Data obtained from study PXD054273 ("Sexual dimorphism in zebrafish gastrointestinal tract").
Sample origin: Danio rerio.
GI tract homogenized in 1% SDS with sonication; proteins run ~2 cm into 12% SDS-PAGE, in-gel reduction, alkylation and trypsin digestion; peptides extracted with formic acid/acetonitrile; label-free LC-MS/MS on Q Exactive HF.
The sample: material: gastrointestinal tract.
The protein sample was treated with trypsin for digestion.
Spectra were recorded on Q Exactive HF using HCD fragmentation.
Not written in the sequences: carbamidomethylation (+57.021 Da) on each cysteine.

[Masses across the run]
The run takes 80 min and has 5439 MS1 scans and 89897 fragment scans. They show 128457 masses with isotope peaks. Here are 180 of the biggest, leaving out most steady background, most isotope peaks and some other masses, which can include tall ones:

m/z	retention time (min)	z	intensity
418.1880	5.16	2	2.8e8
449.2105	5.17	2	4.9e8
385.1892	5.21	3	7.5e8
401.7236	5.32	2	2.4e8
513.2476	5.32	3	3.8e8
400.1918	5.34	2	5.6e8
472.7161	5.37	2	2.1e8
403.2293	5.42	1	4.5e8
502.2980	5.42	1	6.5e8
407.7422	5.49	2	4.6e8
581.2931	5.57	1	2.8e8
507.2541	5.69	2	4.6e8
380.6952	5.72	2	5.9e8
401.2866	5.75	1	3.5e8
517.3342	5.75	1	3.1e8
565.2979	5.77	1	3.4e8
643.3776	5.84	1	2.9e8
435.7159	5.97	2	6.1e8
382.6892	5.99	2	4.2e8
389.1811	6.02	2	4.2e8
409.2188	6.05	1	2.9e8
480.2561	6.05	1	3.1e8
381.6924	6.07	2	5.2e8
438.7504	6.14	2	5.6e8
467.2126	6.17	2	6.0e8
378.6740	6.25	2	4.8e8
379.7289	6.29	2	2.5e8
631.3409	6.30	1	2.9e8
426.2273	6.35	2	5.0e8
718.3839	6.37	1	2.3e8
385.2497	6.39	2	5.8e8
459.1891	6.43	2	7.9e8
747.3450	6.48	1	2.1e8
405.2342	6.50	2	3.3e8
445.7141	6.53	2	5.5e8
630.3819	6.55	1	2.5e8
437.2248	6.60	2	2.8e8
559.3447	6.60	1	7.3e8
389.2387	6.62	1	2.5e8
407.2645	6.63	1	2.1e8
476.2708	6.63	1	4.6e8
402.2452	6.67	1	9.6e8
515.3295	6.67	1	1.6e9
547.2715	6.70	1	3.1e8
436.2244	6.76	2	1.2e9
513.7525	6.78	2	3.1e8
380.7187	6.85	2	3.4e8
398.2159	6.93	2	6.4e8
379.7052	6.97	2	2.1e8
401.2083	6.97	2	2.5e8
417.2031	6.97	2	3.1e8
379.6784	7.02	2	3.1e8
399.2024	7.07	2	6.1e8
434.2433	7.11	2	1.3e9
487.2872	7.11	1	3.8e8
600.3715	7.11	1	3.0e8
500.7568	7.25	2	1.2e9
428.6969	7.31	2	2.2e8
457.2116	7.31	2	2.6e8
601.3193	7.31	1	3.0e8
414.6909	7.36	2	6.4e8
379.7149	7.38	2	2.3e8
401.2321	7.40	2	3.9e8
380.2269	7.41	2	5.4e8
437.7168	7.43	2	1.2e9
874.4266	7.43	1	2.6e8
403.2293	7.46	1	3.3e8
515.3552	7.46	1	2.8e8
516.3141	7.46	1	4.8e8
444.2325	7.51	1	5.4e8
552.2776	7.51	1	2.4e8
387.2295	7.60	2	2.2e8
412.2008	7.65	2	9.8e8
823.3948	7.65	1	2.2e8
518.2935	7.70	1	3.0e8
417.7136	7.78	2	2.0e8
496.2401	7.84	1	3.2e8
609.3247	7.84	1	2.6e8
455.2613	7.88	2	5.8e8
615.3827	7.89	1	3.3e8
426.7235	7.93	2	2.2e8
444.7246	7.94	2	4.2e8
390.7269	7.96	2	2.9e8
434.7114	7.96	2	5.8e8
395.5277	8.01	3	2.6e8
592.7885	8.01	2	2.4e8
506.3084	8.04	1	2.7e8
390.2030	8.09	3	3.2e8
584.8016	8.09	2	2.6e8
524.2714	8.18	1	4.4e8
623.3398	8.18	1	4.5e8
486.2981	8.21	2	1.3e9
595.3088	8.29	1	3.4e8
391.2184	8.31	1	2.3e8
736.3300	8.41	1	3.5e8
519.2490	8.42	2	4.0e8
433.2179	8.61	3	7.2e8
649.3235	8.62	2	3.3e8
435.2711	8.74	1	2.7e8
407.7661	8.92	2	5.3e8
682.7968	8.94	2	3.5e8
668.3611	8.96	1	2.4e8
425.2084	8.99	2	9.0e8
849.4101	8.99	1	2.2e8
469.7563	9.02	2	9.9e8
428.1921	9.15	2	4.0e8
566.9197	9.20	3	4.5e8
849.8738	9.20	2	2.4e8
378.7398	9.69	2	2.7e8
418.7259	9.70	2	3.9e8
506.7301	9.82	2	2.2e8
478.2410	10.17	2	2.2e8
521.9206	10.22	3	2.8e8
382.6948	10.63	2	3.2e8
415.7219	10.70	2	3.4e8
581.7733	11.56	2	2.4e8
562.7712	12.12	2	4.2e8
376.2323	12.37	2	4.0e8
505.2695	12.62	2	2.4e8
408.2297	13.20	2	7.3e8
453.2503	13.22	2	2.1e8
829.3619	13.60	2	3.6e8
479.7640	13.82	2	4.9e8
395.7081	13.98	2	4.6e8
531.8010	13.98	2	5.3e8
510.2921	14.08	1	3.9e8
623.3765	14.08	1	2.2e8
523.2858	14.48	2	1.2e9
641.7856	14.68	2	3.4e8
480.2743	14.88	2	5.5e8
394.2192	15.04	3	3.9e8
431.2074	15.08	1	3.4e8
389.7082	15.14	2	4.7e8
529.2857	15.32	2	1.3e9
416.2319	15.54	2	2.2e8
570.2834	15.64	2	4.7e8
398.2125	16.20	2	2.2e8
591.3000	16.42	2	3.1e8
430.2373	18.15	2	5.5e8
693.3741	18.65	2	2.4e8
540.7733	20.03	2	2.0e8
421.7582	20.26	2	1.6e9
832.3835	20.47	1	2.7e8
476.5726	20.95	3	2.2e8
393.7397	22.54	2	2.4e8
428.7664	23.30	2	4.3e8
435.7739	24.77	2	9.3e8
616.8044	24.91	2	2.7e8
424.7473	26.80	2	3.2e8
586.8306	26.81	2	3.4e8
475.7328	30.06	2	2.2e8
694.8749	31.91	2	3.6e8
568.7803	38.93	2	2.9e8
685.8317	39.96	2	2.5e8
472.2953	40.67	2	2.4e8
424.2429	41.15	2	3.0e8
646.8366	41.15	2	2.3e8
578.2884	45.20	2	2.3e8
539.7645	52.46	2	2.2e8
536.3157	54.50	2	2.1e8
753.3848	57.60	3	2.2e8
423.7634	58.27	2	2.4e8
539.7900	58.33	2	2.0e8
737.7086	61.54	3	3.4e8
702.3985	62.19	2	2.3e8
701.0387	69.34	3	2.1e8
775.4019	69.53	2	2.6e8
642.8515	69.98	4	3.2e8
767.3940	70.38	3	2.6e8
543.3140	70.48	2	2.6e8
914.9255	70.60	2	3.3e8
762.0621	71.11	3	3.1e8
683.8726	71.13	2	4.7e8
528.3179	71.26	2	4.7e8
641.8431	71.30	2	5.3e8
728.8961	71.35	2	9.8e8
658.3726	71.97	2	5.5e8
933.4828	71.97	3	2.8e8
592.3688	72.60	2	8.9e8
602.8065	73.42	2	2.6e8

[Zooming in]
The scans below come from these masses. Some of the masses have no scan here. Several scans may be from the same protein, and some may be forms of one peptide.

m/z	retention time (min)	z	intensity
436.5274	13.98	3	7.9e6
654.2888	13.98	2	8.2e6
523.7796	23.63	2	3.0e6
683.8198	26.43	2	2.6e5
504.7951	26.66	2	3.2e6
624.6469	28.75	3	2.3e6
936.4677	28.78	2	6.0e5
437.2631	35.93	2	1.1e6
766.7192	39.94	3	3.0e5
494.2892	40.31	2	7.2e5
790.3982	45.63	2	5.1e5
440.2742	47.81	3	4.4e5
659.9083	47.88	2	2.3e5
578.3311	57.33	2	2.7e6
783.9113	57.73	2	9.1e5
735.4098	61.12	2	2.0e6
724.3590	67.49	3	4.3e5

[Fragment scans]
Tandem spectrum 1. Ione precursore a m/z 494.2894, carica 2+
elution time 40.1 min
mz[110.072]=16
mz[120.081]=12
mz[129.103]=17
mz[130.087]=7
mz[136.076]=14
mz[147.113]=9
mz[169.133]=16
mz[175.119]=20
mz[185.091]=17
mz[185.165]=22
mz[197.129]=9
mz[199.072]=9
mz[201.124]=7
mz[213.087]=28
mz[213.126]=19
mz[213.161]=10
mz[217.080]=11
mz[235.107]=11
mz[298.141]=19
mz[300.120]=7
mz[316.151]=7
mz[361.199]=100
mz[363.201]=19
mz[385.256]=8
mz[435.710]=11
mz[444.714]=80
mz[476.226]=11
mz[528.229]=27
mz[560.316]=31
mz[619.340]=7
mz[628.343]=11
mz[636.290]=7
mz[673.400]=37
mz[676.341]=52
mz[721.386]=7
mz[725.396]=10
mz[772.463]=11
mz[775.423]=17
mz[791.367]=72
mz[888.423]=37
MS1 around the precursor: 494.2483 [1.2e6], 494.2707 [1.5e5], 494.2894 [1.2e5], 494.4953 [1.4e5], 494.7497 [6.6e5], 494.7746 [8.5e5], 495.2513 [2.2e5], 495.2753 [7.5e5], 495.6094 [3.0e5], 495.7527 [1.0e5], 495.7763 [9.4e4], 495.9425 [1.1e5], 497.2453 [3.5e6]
Matched peaks: 185.165 -> a2 | 775.423 -> y7 | 129.103 -> y1-H2O | 213.161 -> b2 | 147.113 -> y1 | 130.087 -> y1-NH3
Candidates, best first:
  IVDIATLDK: 0.90

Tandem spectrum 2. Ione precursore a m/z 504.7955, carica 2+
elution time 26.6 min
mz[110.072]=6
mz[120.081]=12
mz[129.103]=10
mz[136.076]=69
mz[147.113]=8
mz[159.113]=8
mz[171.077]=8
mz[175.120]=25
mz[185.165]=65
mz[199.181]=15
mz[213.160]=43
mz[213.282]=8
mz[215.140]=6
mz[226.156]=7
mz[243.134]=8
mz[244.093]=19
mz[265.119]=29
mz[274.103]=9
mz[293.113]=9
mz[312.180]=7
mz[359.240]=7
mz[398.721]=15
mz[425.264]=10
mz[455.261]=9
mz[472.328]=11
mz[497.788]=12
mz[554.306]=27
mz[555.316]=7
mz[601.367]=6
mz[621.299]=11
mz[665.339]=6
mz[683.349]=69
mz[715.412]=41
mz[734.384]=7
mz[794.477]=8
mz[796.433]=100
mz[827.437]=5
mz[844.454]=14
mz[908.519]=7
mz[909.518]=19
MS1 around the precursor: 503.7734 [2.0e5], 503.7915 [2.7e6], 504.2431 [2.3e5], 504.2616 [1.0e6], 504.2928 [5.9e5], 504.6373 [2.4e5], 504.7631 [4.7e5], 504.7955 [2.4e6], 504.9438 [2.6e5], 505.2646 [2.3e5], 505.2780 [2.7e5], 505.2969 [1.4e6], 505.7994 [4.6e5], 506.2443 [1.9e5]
Matched peaks: 796.433 -> y6 | 683.349 -> y5 | 185.165 -> a2 | 213.160 -> b2 | 554.306 -> y4 | 175.120 -> y1 | 909.518 -> y7 | 398.721 -> y6^2 | 425.264 -> y3 | 455.261 -> y7^2 | 243.134 -> int(IE) | 312.180 -> y2 | 215.140 -> int(IE-CO) | 665.339 -> y5-H2O | 110.072 -> H immonium
Candidates, best first:
  VLIEELHR: 0.99

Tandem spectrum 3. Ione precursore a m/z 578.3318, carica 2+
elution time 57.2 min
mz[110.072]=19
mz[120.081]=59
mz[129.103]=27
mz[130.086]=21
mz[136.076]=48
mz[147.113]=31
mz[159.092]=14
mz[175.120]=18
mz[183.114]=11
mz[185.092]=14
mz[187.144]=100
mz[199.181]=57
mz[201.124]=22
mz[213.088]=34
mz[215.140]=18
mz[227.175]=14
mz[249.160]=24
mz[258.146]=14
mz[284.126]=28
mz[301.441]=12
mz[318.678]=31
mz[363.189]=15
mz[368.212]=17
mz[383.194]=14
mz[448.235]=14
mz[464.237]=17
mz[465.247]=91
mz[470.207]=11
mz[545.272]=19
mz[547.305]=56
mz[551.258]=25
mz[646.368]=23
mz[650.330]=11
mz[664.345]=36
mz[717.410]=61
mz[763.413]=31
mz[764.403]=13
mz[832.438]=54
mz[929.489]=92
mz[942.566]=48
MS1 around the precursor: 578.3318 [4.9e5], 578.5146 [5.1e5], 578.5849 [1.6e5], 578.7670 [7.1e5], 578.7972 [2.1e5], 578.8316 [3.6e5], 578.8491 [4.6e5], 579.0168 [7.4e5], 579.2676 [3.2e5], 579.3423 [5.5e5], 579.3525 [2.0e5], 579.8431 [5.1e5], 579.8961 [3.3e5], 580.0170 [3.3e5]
Matched peaks: 929.489 -> y8 | 465.247 -> y8^2 | 717.410 -> y6 | 199.181 -> a2 | 547.305 -> y4 | 832.438 -> y7 | 284.126 -> int(PDA) | 646.368 -> y5 | 175.120 -> y1 | 227.175 -> b2 | 448.235 -> y3 | 383.194 -> int(PDAV)
Candidates, best first:
  LLPDAVVCLR: 0.99

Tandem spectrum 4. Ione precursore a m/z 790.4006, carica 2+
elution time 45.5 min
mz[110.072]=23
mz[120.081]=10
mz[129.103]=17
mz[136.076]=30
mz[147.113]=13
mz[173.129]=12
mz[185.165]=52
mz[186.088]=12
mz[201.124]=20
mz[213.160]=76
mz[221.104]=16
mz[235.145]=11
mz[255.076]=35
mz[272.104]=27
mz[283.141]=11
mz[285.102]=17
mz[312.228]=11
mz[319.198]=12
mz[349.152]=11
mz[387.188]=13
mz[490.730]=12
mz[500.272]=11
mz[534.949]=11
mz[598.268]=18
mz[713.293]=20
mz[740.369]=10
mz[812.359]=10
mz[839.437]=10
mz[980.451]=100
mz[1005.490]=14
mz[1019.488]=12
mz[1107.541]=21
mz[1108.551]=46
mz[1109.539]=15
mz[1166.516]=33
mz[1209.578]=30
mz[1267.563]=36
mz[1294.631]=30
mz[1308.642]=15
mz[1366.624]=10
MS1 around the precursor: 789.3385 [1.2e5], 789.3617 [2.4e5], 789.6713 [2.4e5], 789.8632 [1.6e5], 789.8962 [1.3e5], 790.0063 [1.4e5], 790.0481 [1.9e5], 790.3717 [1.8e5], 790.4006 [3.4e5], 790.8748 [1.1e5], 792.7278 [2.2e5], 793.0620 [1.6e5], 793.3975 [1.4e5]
Matched peaks: 980.451 -> y9 | 213.160 -> b2 | 185.165 -> a2 | 1267.563 -> y12 | 1166.516 -> y11 | 201.124 -> int(VT) | 713.293 -> y6 | 598.268 -> y5 | 129.103 -> y1-H2O | 147.113 -> y1 | 387.188 -> int(VTGE) | 490.730 -> y9^2 | 173.129 -> int(VT-CO) | 312.228 -> b3 | 812.359 -> y7 | 1366.624 -> y13 | 120.081 -> F immonium
Candidates, best first:
  VLVTGEPAVDCSGFK isolated at M+1: 0.99

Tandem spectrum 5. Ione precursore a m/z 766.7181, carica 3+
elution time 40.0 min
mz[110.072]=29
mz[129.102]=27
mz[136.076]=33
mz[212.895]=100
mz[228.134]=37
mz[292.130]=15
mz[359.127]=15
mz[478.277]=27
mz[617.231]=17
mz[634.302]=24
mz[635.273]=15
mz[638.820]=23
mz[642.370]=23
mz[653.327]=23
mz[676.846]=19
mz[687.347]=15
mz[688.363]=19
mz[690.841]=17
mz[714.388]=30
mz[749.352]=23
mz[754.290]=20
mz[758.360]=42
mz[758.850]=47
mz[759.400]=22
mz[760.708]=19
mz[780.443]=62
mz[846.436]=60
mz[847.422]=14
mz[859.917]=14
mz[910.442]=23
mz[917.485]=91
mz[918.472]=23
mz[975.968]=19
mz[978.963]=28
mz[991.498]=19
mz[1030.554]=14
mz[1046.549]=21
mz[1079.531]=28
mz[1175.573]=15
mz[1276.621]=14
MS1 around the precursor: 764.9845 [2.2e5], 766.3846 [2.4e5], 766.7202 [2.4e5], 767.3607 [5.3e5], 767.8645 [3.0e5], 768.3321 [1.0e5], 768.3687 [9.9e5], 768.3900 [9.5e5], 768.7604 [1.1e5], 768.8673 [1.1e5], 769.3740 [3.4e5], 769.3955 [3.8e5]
Matched peaks: 846.436 -> y8 | 228.134 -> b2 | 110.072 -> H immonium | 978.963 -> y19^2 | 478.277 -> b4 | 634.302 -> b12^2 | 910.442 -> y18^2 | 759.400 -> y7 | 688.363 -> y6 | 760.708 -> parent-NH3^3 | 690.841 -> b13^2 | 859.917 -> y17^2 | 1030.554 -> y10
Candidates, best first:
  VQIHTGSDGKDELASADVELGR isolated at M+1: 0.90

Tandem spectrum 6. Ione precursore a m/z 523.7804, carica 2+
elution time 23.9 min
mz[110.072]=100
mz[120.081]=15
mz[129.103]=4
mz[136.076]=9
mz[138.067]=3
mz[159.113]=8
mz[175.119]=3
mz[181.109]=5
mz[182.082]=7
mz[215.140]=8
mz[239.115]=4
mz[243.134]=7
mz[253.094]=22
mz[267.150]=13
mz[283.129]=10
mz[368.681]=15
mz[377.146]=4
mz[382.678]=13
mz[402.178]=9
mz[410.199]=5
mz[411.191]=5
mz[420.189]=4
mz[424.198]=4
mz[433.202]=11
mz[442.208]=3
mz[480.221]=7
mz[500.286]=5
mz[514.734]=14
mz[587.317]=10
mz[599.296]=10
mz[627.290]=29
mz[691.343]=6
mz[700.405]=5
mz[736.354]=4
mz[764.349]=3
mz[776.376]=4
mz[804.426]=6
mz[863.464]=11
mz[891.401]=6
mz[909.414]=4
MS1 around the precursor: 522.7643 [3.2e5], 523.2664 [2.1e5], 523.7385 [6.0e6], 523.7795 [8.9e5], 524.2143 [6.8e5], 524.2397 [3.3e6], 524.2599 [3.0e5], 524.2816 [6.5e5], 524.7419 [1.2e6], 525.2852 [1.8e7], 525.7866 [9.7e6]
Matched peaks: 215.140 -> a2 | 243.134 -> b2 | 804.426 -> y6 | 691.343 -> y5 | 129.103 -> y1-H2O | 442.208 -> b7-NH3^2
Candidates, best first:
  LEIWDKDK: 0.90

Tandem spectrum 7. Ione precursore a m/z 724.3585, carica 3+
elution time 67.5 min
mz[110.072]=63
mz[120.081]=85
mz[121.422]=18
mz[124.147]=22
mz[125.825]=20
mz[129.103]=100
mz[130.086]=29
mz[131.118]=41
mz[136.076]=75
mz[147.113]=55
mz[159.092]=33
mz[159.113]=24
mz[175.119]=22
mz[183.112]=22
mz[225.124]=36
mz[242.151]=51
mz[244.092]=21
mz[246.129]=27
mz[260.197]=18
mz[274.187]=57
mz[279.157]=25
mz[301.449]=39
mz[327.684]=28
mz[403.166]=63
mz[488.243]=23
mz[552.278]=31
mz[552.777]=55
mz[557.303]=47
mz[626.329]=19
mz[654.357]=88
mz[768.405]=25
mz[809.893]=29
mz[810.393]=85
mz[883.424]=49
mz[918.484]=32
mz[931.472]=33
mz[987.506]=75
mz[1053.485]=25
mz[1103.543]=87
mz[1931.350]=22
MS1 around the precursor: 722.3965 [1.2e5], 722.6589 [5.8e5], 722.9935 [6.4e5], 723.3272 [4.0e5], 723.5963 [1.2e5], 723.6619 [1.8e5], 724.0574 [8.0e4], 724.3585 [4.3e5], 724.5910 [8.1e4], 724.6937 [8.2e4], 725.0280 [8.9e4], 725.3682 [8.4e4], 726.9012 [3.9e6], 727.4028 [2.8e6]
Matched peaks: 654.357 -> y6 | 120.081 -> F immonium | 274.187 -> y2 | 883.424 -> y8 | 557.303 -> y5 | 327.684 -> y6^2 | 768.405 -> y7 | 279.157 -> y5^2 | 488.243 -> b8^2 | 175.119 -> y1
Candidates, best first:
  LKDEDFVQELADNPPADVR: 0.90

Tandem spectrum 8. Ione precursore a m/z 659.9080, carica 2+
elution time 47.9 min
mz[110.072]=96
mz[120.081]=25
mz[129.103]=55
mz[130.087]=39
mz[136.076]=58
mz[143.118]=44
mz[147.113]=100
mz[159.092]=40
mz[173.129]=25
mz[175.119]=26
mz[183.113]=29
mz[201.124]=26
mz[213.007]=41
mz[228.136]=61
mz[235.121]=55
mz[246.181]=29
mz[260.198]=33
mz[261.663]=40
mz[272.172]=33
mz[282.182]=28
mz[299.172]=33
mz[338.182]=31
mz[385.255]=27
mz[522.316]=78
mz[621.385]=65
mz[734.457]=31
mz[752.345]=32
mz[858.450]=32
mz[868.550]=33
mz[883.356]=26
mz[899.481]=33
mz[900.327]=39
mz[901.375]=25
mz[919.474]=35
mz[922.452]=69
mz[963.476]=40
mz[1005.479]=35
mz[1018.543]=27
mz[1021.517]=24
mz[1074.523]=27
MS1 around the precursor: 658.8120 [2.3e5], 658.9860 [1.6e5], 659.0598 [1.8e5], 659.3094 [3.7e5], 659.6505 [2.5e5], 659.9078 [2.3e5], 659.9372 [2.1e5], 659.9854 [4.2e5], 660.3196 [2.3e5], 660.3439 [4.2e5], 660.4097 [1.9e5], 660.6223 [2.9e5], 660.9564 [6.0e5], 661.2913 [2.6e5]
Matched peaks: 147.113 -> y1 | 110.072 -> H immonium | 129.103 -> y1-H2O | 130.087 -> y1-NH3 | 868.550 -> y8 | 338.182 -> b3 | 183.113 -> b2-H2O | 201.124 -> b2 | 173.129 -> a2
Candidates, best first:
  ISHLILPVVAEK: 0.90

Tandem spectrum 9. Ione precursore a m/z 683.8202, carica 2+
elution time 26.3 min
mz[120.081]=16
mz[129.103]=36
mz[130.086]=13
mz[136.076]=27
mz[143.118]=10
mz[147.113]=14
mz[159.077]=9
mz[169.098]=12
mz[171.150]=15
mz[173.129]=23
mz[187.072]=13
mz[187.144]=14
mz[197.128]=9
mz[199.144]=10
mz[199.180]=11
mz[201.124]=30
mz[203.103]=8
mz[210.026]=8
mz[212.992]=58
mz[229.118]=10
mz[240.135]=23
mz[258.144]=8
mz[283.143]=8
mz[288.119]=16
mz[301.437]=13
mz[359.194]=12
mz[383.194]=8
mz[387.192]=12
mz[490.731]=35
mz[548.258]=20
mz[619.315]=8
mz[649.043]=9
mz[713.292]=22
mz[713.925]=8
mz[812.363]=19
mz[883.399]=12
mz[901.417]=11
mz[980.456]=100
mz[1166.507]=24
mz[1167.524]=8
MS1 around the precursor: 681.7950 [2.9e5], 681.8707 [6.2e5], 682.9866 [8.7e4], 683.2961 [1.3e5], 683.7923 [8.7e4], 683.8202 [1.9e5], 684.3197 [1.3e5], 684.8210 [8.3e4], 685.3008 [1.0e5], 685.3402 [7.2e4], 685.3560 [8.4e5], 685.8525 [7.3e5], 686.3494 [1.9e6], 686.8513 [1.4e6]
Matched peaks: 980.456 -> y9 | 129.103 -> y1-H2O | 490.731 -> y9^2 | 201.124 -> b2 | 1166.507 -> y11 | 173.129 -> a2 | 240.135 -> b3-H2O | 713.292 -> y6 | 812.363 -> y7 | 120.081 -> F immonium | 288.119 -> int(TGE) | 147.113 -> y1 | 130.086 -> y1-NH3 | 187.072 -> int(GE) | 883.399 -> y8 | 387.192 -> b4 | 169.098 -> int(PA) | 359.194 -> a4 | 159.077 -> int(TG) | 258.144 -> b3 | 383.194 -> int(PAVD)
Candidates, best first:
  VTGEPAVDCSGFK: 0.99

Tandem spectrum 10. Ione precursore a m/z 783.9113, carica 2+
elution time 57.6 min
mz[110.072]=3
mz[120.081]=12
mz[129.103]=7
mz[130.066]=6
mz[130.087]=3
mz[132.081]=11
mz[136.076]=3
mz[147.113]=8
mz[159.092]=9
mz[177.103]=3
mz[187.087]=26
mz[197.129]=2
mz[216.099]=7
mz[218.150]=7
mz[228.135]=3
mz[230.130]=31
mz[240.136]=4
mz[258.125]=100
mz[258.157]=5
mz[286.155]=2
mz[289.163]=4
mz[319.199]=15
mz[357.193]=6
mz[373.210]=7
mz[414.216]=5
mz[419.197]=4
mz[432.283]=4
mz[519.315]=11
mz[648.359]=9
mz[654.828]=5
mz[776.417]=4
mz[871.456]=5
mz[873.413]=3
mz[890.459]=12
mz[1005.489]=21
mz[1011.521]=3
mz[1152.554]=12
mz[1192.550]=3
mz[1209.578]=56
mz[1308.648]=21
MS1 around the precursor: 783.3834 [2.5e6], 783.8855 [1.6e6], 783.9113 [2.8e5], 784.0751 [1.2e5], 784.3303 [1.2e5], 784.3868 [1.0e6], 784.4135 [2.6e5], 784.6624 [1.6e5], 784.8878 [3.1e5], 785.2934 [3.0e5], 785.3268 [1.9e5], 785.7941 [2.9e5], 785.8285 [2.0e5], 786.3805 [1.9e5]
Matched peaks: 120.081 -> F immonium | 147.113 -> y1 | 373.210 -> y3 | 216.099 -> b2 | 129.103 -> y1-H2O | 1011.521 -> y8 | 136.076 -> Y immonium | 130.087 -> y1-NH3
Candidates, best first:
  TNIQVFQTYVPEK: 0.90
Apparently also in the isolation window: AWVGFDNQESITAK (2+), giving 218.150 -> y2 | 258.125 -> b2 | 319.199 -> y3 | 357.193 -> b3 | 414.216 -> b4 | 432.283 -> y4 | 519.315 -> y5 | 648.359 -> y6 | 776.417 -> y7 | 890.459 -> y8 | 1005.489 -> y9 | 1152.554 -> y10 | 1209.578 -> y11 | 1308.648 -> y12

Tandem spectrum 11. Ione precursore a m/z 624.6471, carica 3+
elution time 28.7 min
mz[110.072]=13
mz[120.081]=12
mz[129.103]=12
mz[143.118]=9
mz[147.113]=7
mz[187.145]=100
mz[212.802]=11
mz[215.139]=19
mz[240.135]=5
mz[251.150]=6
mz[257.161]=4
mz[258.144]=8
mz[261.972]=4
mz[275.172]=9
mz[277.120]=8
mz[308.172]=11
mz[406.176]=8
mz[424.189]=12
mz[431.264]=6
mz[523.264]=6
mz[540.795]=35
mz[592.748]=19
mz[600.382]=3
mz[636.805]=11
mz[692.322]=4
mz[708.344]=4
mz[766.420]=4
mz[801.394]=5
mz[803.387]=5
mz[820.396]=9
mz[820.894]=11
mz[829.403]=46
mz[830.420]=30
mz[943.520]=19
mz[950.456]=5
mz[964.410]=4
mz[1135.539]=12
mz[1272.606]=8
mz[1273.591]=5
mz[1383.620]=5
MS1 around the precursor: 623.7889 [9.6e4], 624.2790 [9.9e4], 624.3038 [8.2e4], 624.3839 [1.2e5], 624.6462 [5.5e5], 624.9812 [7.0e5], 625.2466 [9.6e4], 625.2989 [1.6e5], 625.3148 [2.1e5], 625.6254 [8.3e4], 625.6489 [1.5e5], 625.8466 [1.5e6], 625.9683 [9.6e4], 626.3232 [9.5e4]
Matched peaks: 187.145 -> a2 | 829.403 -> y15^2 | 215.139 -> b2 | 110.072 -> H immonium | 1135.539 -> y10 | 129.103 -> y1-H2O | 120.081 -> F immonium | 636.805 -> y11^2 | 820.894 -> y15-NH3^2 | 275.172 -> y2 | 820.396 -> y15-H2O^2 | 258.144 -> y2-NH3 | 1272.606 -> y11 | 147.113 -> y1 | 431.264 -> y4 | 1383.620 -> y12-NH3 | 950.456 -> y8 | 803.387 -> y7 | 692.322 -> y12-NH3^2 | 257.161 -> y2-H2O
Candidates, best first:
  TLGSLQHGQFNEEGVQK: 0.99

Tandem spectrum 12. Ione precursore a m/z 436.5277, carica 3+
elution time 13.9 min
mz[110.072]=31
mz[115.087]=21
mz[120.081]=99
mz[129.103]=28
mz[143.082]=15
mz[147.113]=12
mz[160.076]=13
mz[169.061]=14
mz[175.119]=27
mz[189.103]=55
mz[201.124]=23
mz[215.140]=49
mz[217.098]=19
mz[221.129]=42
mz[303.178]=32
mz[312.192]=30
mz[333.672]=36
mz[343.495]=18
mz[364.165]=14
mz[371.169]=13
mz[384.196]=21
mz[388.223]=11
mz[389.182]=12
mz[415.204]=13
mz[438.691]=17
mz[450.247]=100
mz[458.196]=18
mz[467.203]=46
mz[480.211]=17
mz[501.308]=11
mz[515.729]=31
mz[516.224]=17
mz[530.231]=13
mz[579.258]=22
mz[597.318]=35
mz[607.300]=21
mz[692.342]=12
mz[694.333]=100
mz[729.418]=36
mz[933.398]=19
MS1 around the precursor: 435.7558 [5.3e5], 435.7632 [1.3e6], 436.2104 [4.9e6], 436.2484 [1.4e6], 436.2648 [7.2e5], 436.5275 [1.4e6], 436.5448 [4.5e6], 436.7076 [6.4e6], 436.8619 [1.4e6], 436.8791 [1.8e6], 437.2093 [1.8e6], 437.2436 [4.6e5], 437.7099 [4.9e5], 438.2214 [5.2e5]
Matched peaks: 120.081 -> F immonium | 221.129 -> a2 | 110.072 -> H immonium | 129.103 -> y1-H2O | 579.258 -> y5 | 530.231 -> y9^2 | 415.204 -> y7^2 | 692.342 -> y6 | 147.113 -> y1
Candidates, best first:
  TFDDHLGTCNK: 0.99

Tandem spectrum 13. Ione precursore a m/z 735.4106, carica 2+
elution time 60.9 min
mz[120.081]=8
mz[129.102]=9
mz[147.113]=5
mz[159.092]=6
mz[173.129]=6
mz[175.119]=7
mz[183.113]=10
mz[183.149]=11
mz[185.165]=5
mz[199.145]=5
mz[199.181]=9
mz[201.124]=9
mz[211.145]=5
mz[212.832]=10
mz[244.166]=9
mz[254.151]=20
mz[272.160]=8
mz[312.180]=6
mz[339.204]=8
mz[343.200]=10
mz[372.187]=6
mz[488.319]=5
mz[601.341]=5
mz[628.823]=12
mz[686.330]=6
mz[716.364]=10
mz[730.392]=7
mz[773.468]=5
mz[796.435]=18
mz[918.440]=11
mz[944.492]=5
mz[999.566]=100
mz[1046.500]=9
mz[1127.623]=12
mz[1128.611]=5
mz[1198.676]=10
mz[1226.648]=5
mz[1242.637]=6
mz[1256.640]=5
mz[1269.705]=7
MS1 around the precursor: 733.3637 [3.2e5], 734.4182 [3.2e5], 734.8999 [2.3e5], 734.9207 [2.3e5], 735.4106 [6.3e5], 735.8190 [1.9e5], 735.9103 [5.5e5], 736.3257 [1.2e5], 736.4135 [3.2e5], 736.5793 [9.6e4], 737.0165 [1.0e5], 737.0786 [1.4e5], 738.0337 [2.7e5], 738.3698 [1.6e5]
Matched peaks: 999.566 -> y8 | 254.151 -> b3-H2O | 1127.623 -> y9 | 183.113 -> b2-H2O | 343.200 -> b4 | 1198.676 -> y10 | 201.124 -> b2 | 244.166 -> a3 | 272.160 -> b3 | 1269.705 -> y11 | 175.119 -> y1 | 159.092 -> W immonium | 173.129 -> a2 | 372.187 -> int(TAAQ) | 773.468 -> y6 | 488.319 -> y4
Candidates, best first:
  VTAAQPEWVIISR: 0.99

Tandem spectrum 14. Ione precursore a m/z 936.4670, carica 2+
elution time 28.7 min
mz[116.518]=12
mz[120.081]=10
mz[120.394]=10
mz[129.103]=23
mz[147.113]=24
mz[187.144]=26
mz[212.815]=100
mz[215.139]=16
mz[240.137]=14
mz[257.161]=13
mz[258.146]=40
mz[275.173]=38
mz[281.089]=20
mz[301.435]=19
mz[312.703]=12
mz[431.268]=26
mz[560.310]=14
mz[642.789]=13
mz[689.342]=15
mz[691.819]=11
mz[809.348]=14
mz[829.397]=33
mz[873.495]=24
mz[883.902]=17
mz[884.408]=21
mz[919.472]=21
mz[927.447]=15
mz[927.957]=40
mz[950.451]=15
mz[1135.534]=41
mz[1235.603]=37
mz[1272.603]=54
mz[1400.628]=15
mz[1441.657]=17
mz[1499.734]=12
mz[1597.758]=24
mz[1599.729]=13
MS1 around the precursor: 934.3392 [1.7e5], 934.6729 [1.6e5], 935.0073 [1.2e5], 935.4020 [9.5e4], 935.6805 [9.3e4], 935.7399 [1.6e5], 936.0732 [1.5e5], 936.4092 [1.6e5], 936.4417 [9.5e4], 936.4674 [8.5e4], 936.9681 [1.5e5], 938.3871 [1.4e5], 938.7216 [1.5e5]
Same neutral mass as scan 11, in a different charge state and at about the same time. Recurring here: scan 11's b2, y1, y2, y4, y8, y10, y11 and y15^2.
Matched peaks: 1272.603 -> y11 | 1135.534 -> y10 | 927.957 -> parent-NH3^2 | 258.146 -> y2-NH3 | 275.173 -> y2 | 829.397 -> y15^2 | 431.268 -> y4 | 187.144 -> a2 | 1597.758 -> b15 | 147.113 -> y1 | 129.103 -> y1-H2O | 1441.657 -> b13 | 215.139 -> b2 | 950.451 -> y8 | 1400.628 -> y12 | 689.342 -> y6 | 927.447 -> parent-H2O^2 | 560.310 -> y5 | 257.161 -> y2-H2O | 691.819 -> y12-H2O^2 | 120.081 -> F immonium
Candidates, best first:
  TLGSLQHGQFNEEGVQK: 0.99

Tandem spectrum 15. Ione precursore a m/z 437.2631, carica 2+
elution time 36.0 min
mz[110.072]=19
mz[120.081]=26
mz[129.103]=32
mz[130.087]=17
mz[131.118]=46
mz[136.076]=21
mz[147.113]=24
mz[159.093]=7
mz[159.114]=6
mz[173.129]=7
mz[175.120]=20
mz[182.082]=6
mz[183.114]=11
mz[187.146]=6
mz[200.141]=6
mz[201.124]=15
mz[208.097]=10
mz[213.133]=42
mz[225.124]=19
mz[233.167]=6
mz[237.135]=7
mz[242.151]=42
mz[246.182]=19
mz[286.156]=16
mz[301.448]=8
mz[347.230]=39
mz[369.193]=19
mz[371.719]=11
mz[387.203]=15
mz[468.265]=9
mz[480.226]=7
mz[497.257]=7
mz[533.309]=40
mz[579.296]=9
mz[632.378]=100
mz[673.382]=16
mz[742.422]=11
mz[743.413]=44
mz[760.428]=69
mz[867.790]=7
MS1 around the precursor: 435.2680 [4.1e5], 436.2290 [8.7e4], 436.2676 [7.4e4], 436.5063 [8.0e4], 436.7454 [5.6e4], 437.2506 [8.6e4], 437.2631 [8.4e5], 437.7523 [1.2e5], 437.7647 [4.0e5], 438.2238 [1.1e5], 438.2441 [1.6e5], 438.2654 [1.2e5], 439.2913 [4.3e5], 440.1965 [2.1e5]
Matched peaks: 632.378 -> y5 | 743.413 -> y6-NH3 | 242.151 -> b2 | 533.309 -> y4 | 347.230 -> y3 | 129.103 -> y1-H2O | 147.113 -> y1 | 369.193 -> int(VWT-H2O) | 225.124 -> b2-NH3 | 246.182 -> y2 | 130.087 -> y1-NH3 | 286.156 -> int(VW) | 201.124 -> int(TV) | 387.203 -> int(VWT) | 742.422 -> y6-H2O | 371.719 -> y6-H2O^2 | 183.114 -> int(TV-H2O) | 159.093 -> W immonium | 173.129 -> int(TV-CO)
Candidates, best first:
  IQVWTVK: 0.99

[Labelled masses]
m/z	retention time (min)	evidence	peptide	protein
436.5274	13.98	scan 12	TFDDHLGTCNK	si:ch211-240l19.8
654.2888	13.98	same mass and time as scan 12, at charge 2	TFDDHLGTCNK	si:ch211-240l19.8
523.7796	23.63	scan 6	LEIWDKDK	si:ch211-240l19.8
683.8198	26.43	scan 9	VTGEPAVDCSGFK	mgat4c
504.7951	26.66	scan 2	VLIEELHR	ugt5a1
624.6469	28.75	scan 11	TLGSLQHGQFNEEGVQK	mgat4c
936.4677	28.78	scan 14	TLGSLQHGQFNEEGVQK	mgat4c
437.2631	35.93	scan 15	IQVWTVK	mgat4c
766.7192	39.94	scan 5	VQIHTGSDGKDELASADVELGR isolated at M+1	mgat4c
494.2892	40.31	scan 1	IVDIATLDK	ugt5a1
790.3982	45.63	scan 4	VLVTGEPAVDCSGFK isolated at M+1	mgat4c
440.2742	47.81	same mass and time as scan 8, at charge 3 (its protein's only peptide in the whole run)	ISHLILPVVAEK	Uncharacterized protein isoform X1 (A0AC58G714) (rests on one peptide)
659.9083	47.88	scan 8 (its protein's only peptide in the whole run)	ISHLILPVVAEK	Uncharacterized protein isoform X1 (A0AC58G714) (rests on one peptide)
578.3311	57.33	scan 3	LLPDAVVCLR	mgat4c
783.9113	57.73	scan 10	TNIQVFQTYVPEK	mgat4c
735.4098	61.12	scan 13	VTAAQPEWVIISR	mgat4c
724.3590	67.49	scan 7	LKDEDFVQELADNPPADVR	mgat4c

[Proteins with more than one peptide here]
- Scans 1 and 2: 2 peptides of UDP-glucuronosyltransferase (ugt5a1, A0A8M1N8A6). These scans cover residues 39-46 and 412-420 of its 525 residues.
- Scans 3, 4, 5, 7, 9, 10, 11, 13, 14 and 15: 9 peptides of Alpha-1,3-mannosyl-glycoprotein 4-beta-N-acetylglucosaminyltransferase C (mgat4c, Q5U3T0). These scans cover residues 299-330, 364-427 and 430-449 of its 454 residues.
- Scans 6 and 12: 2 peptides of Novel protein (si:ch211-240l19.8, Q5RI57). These scans cover residues 91-109 of its 134 residues.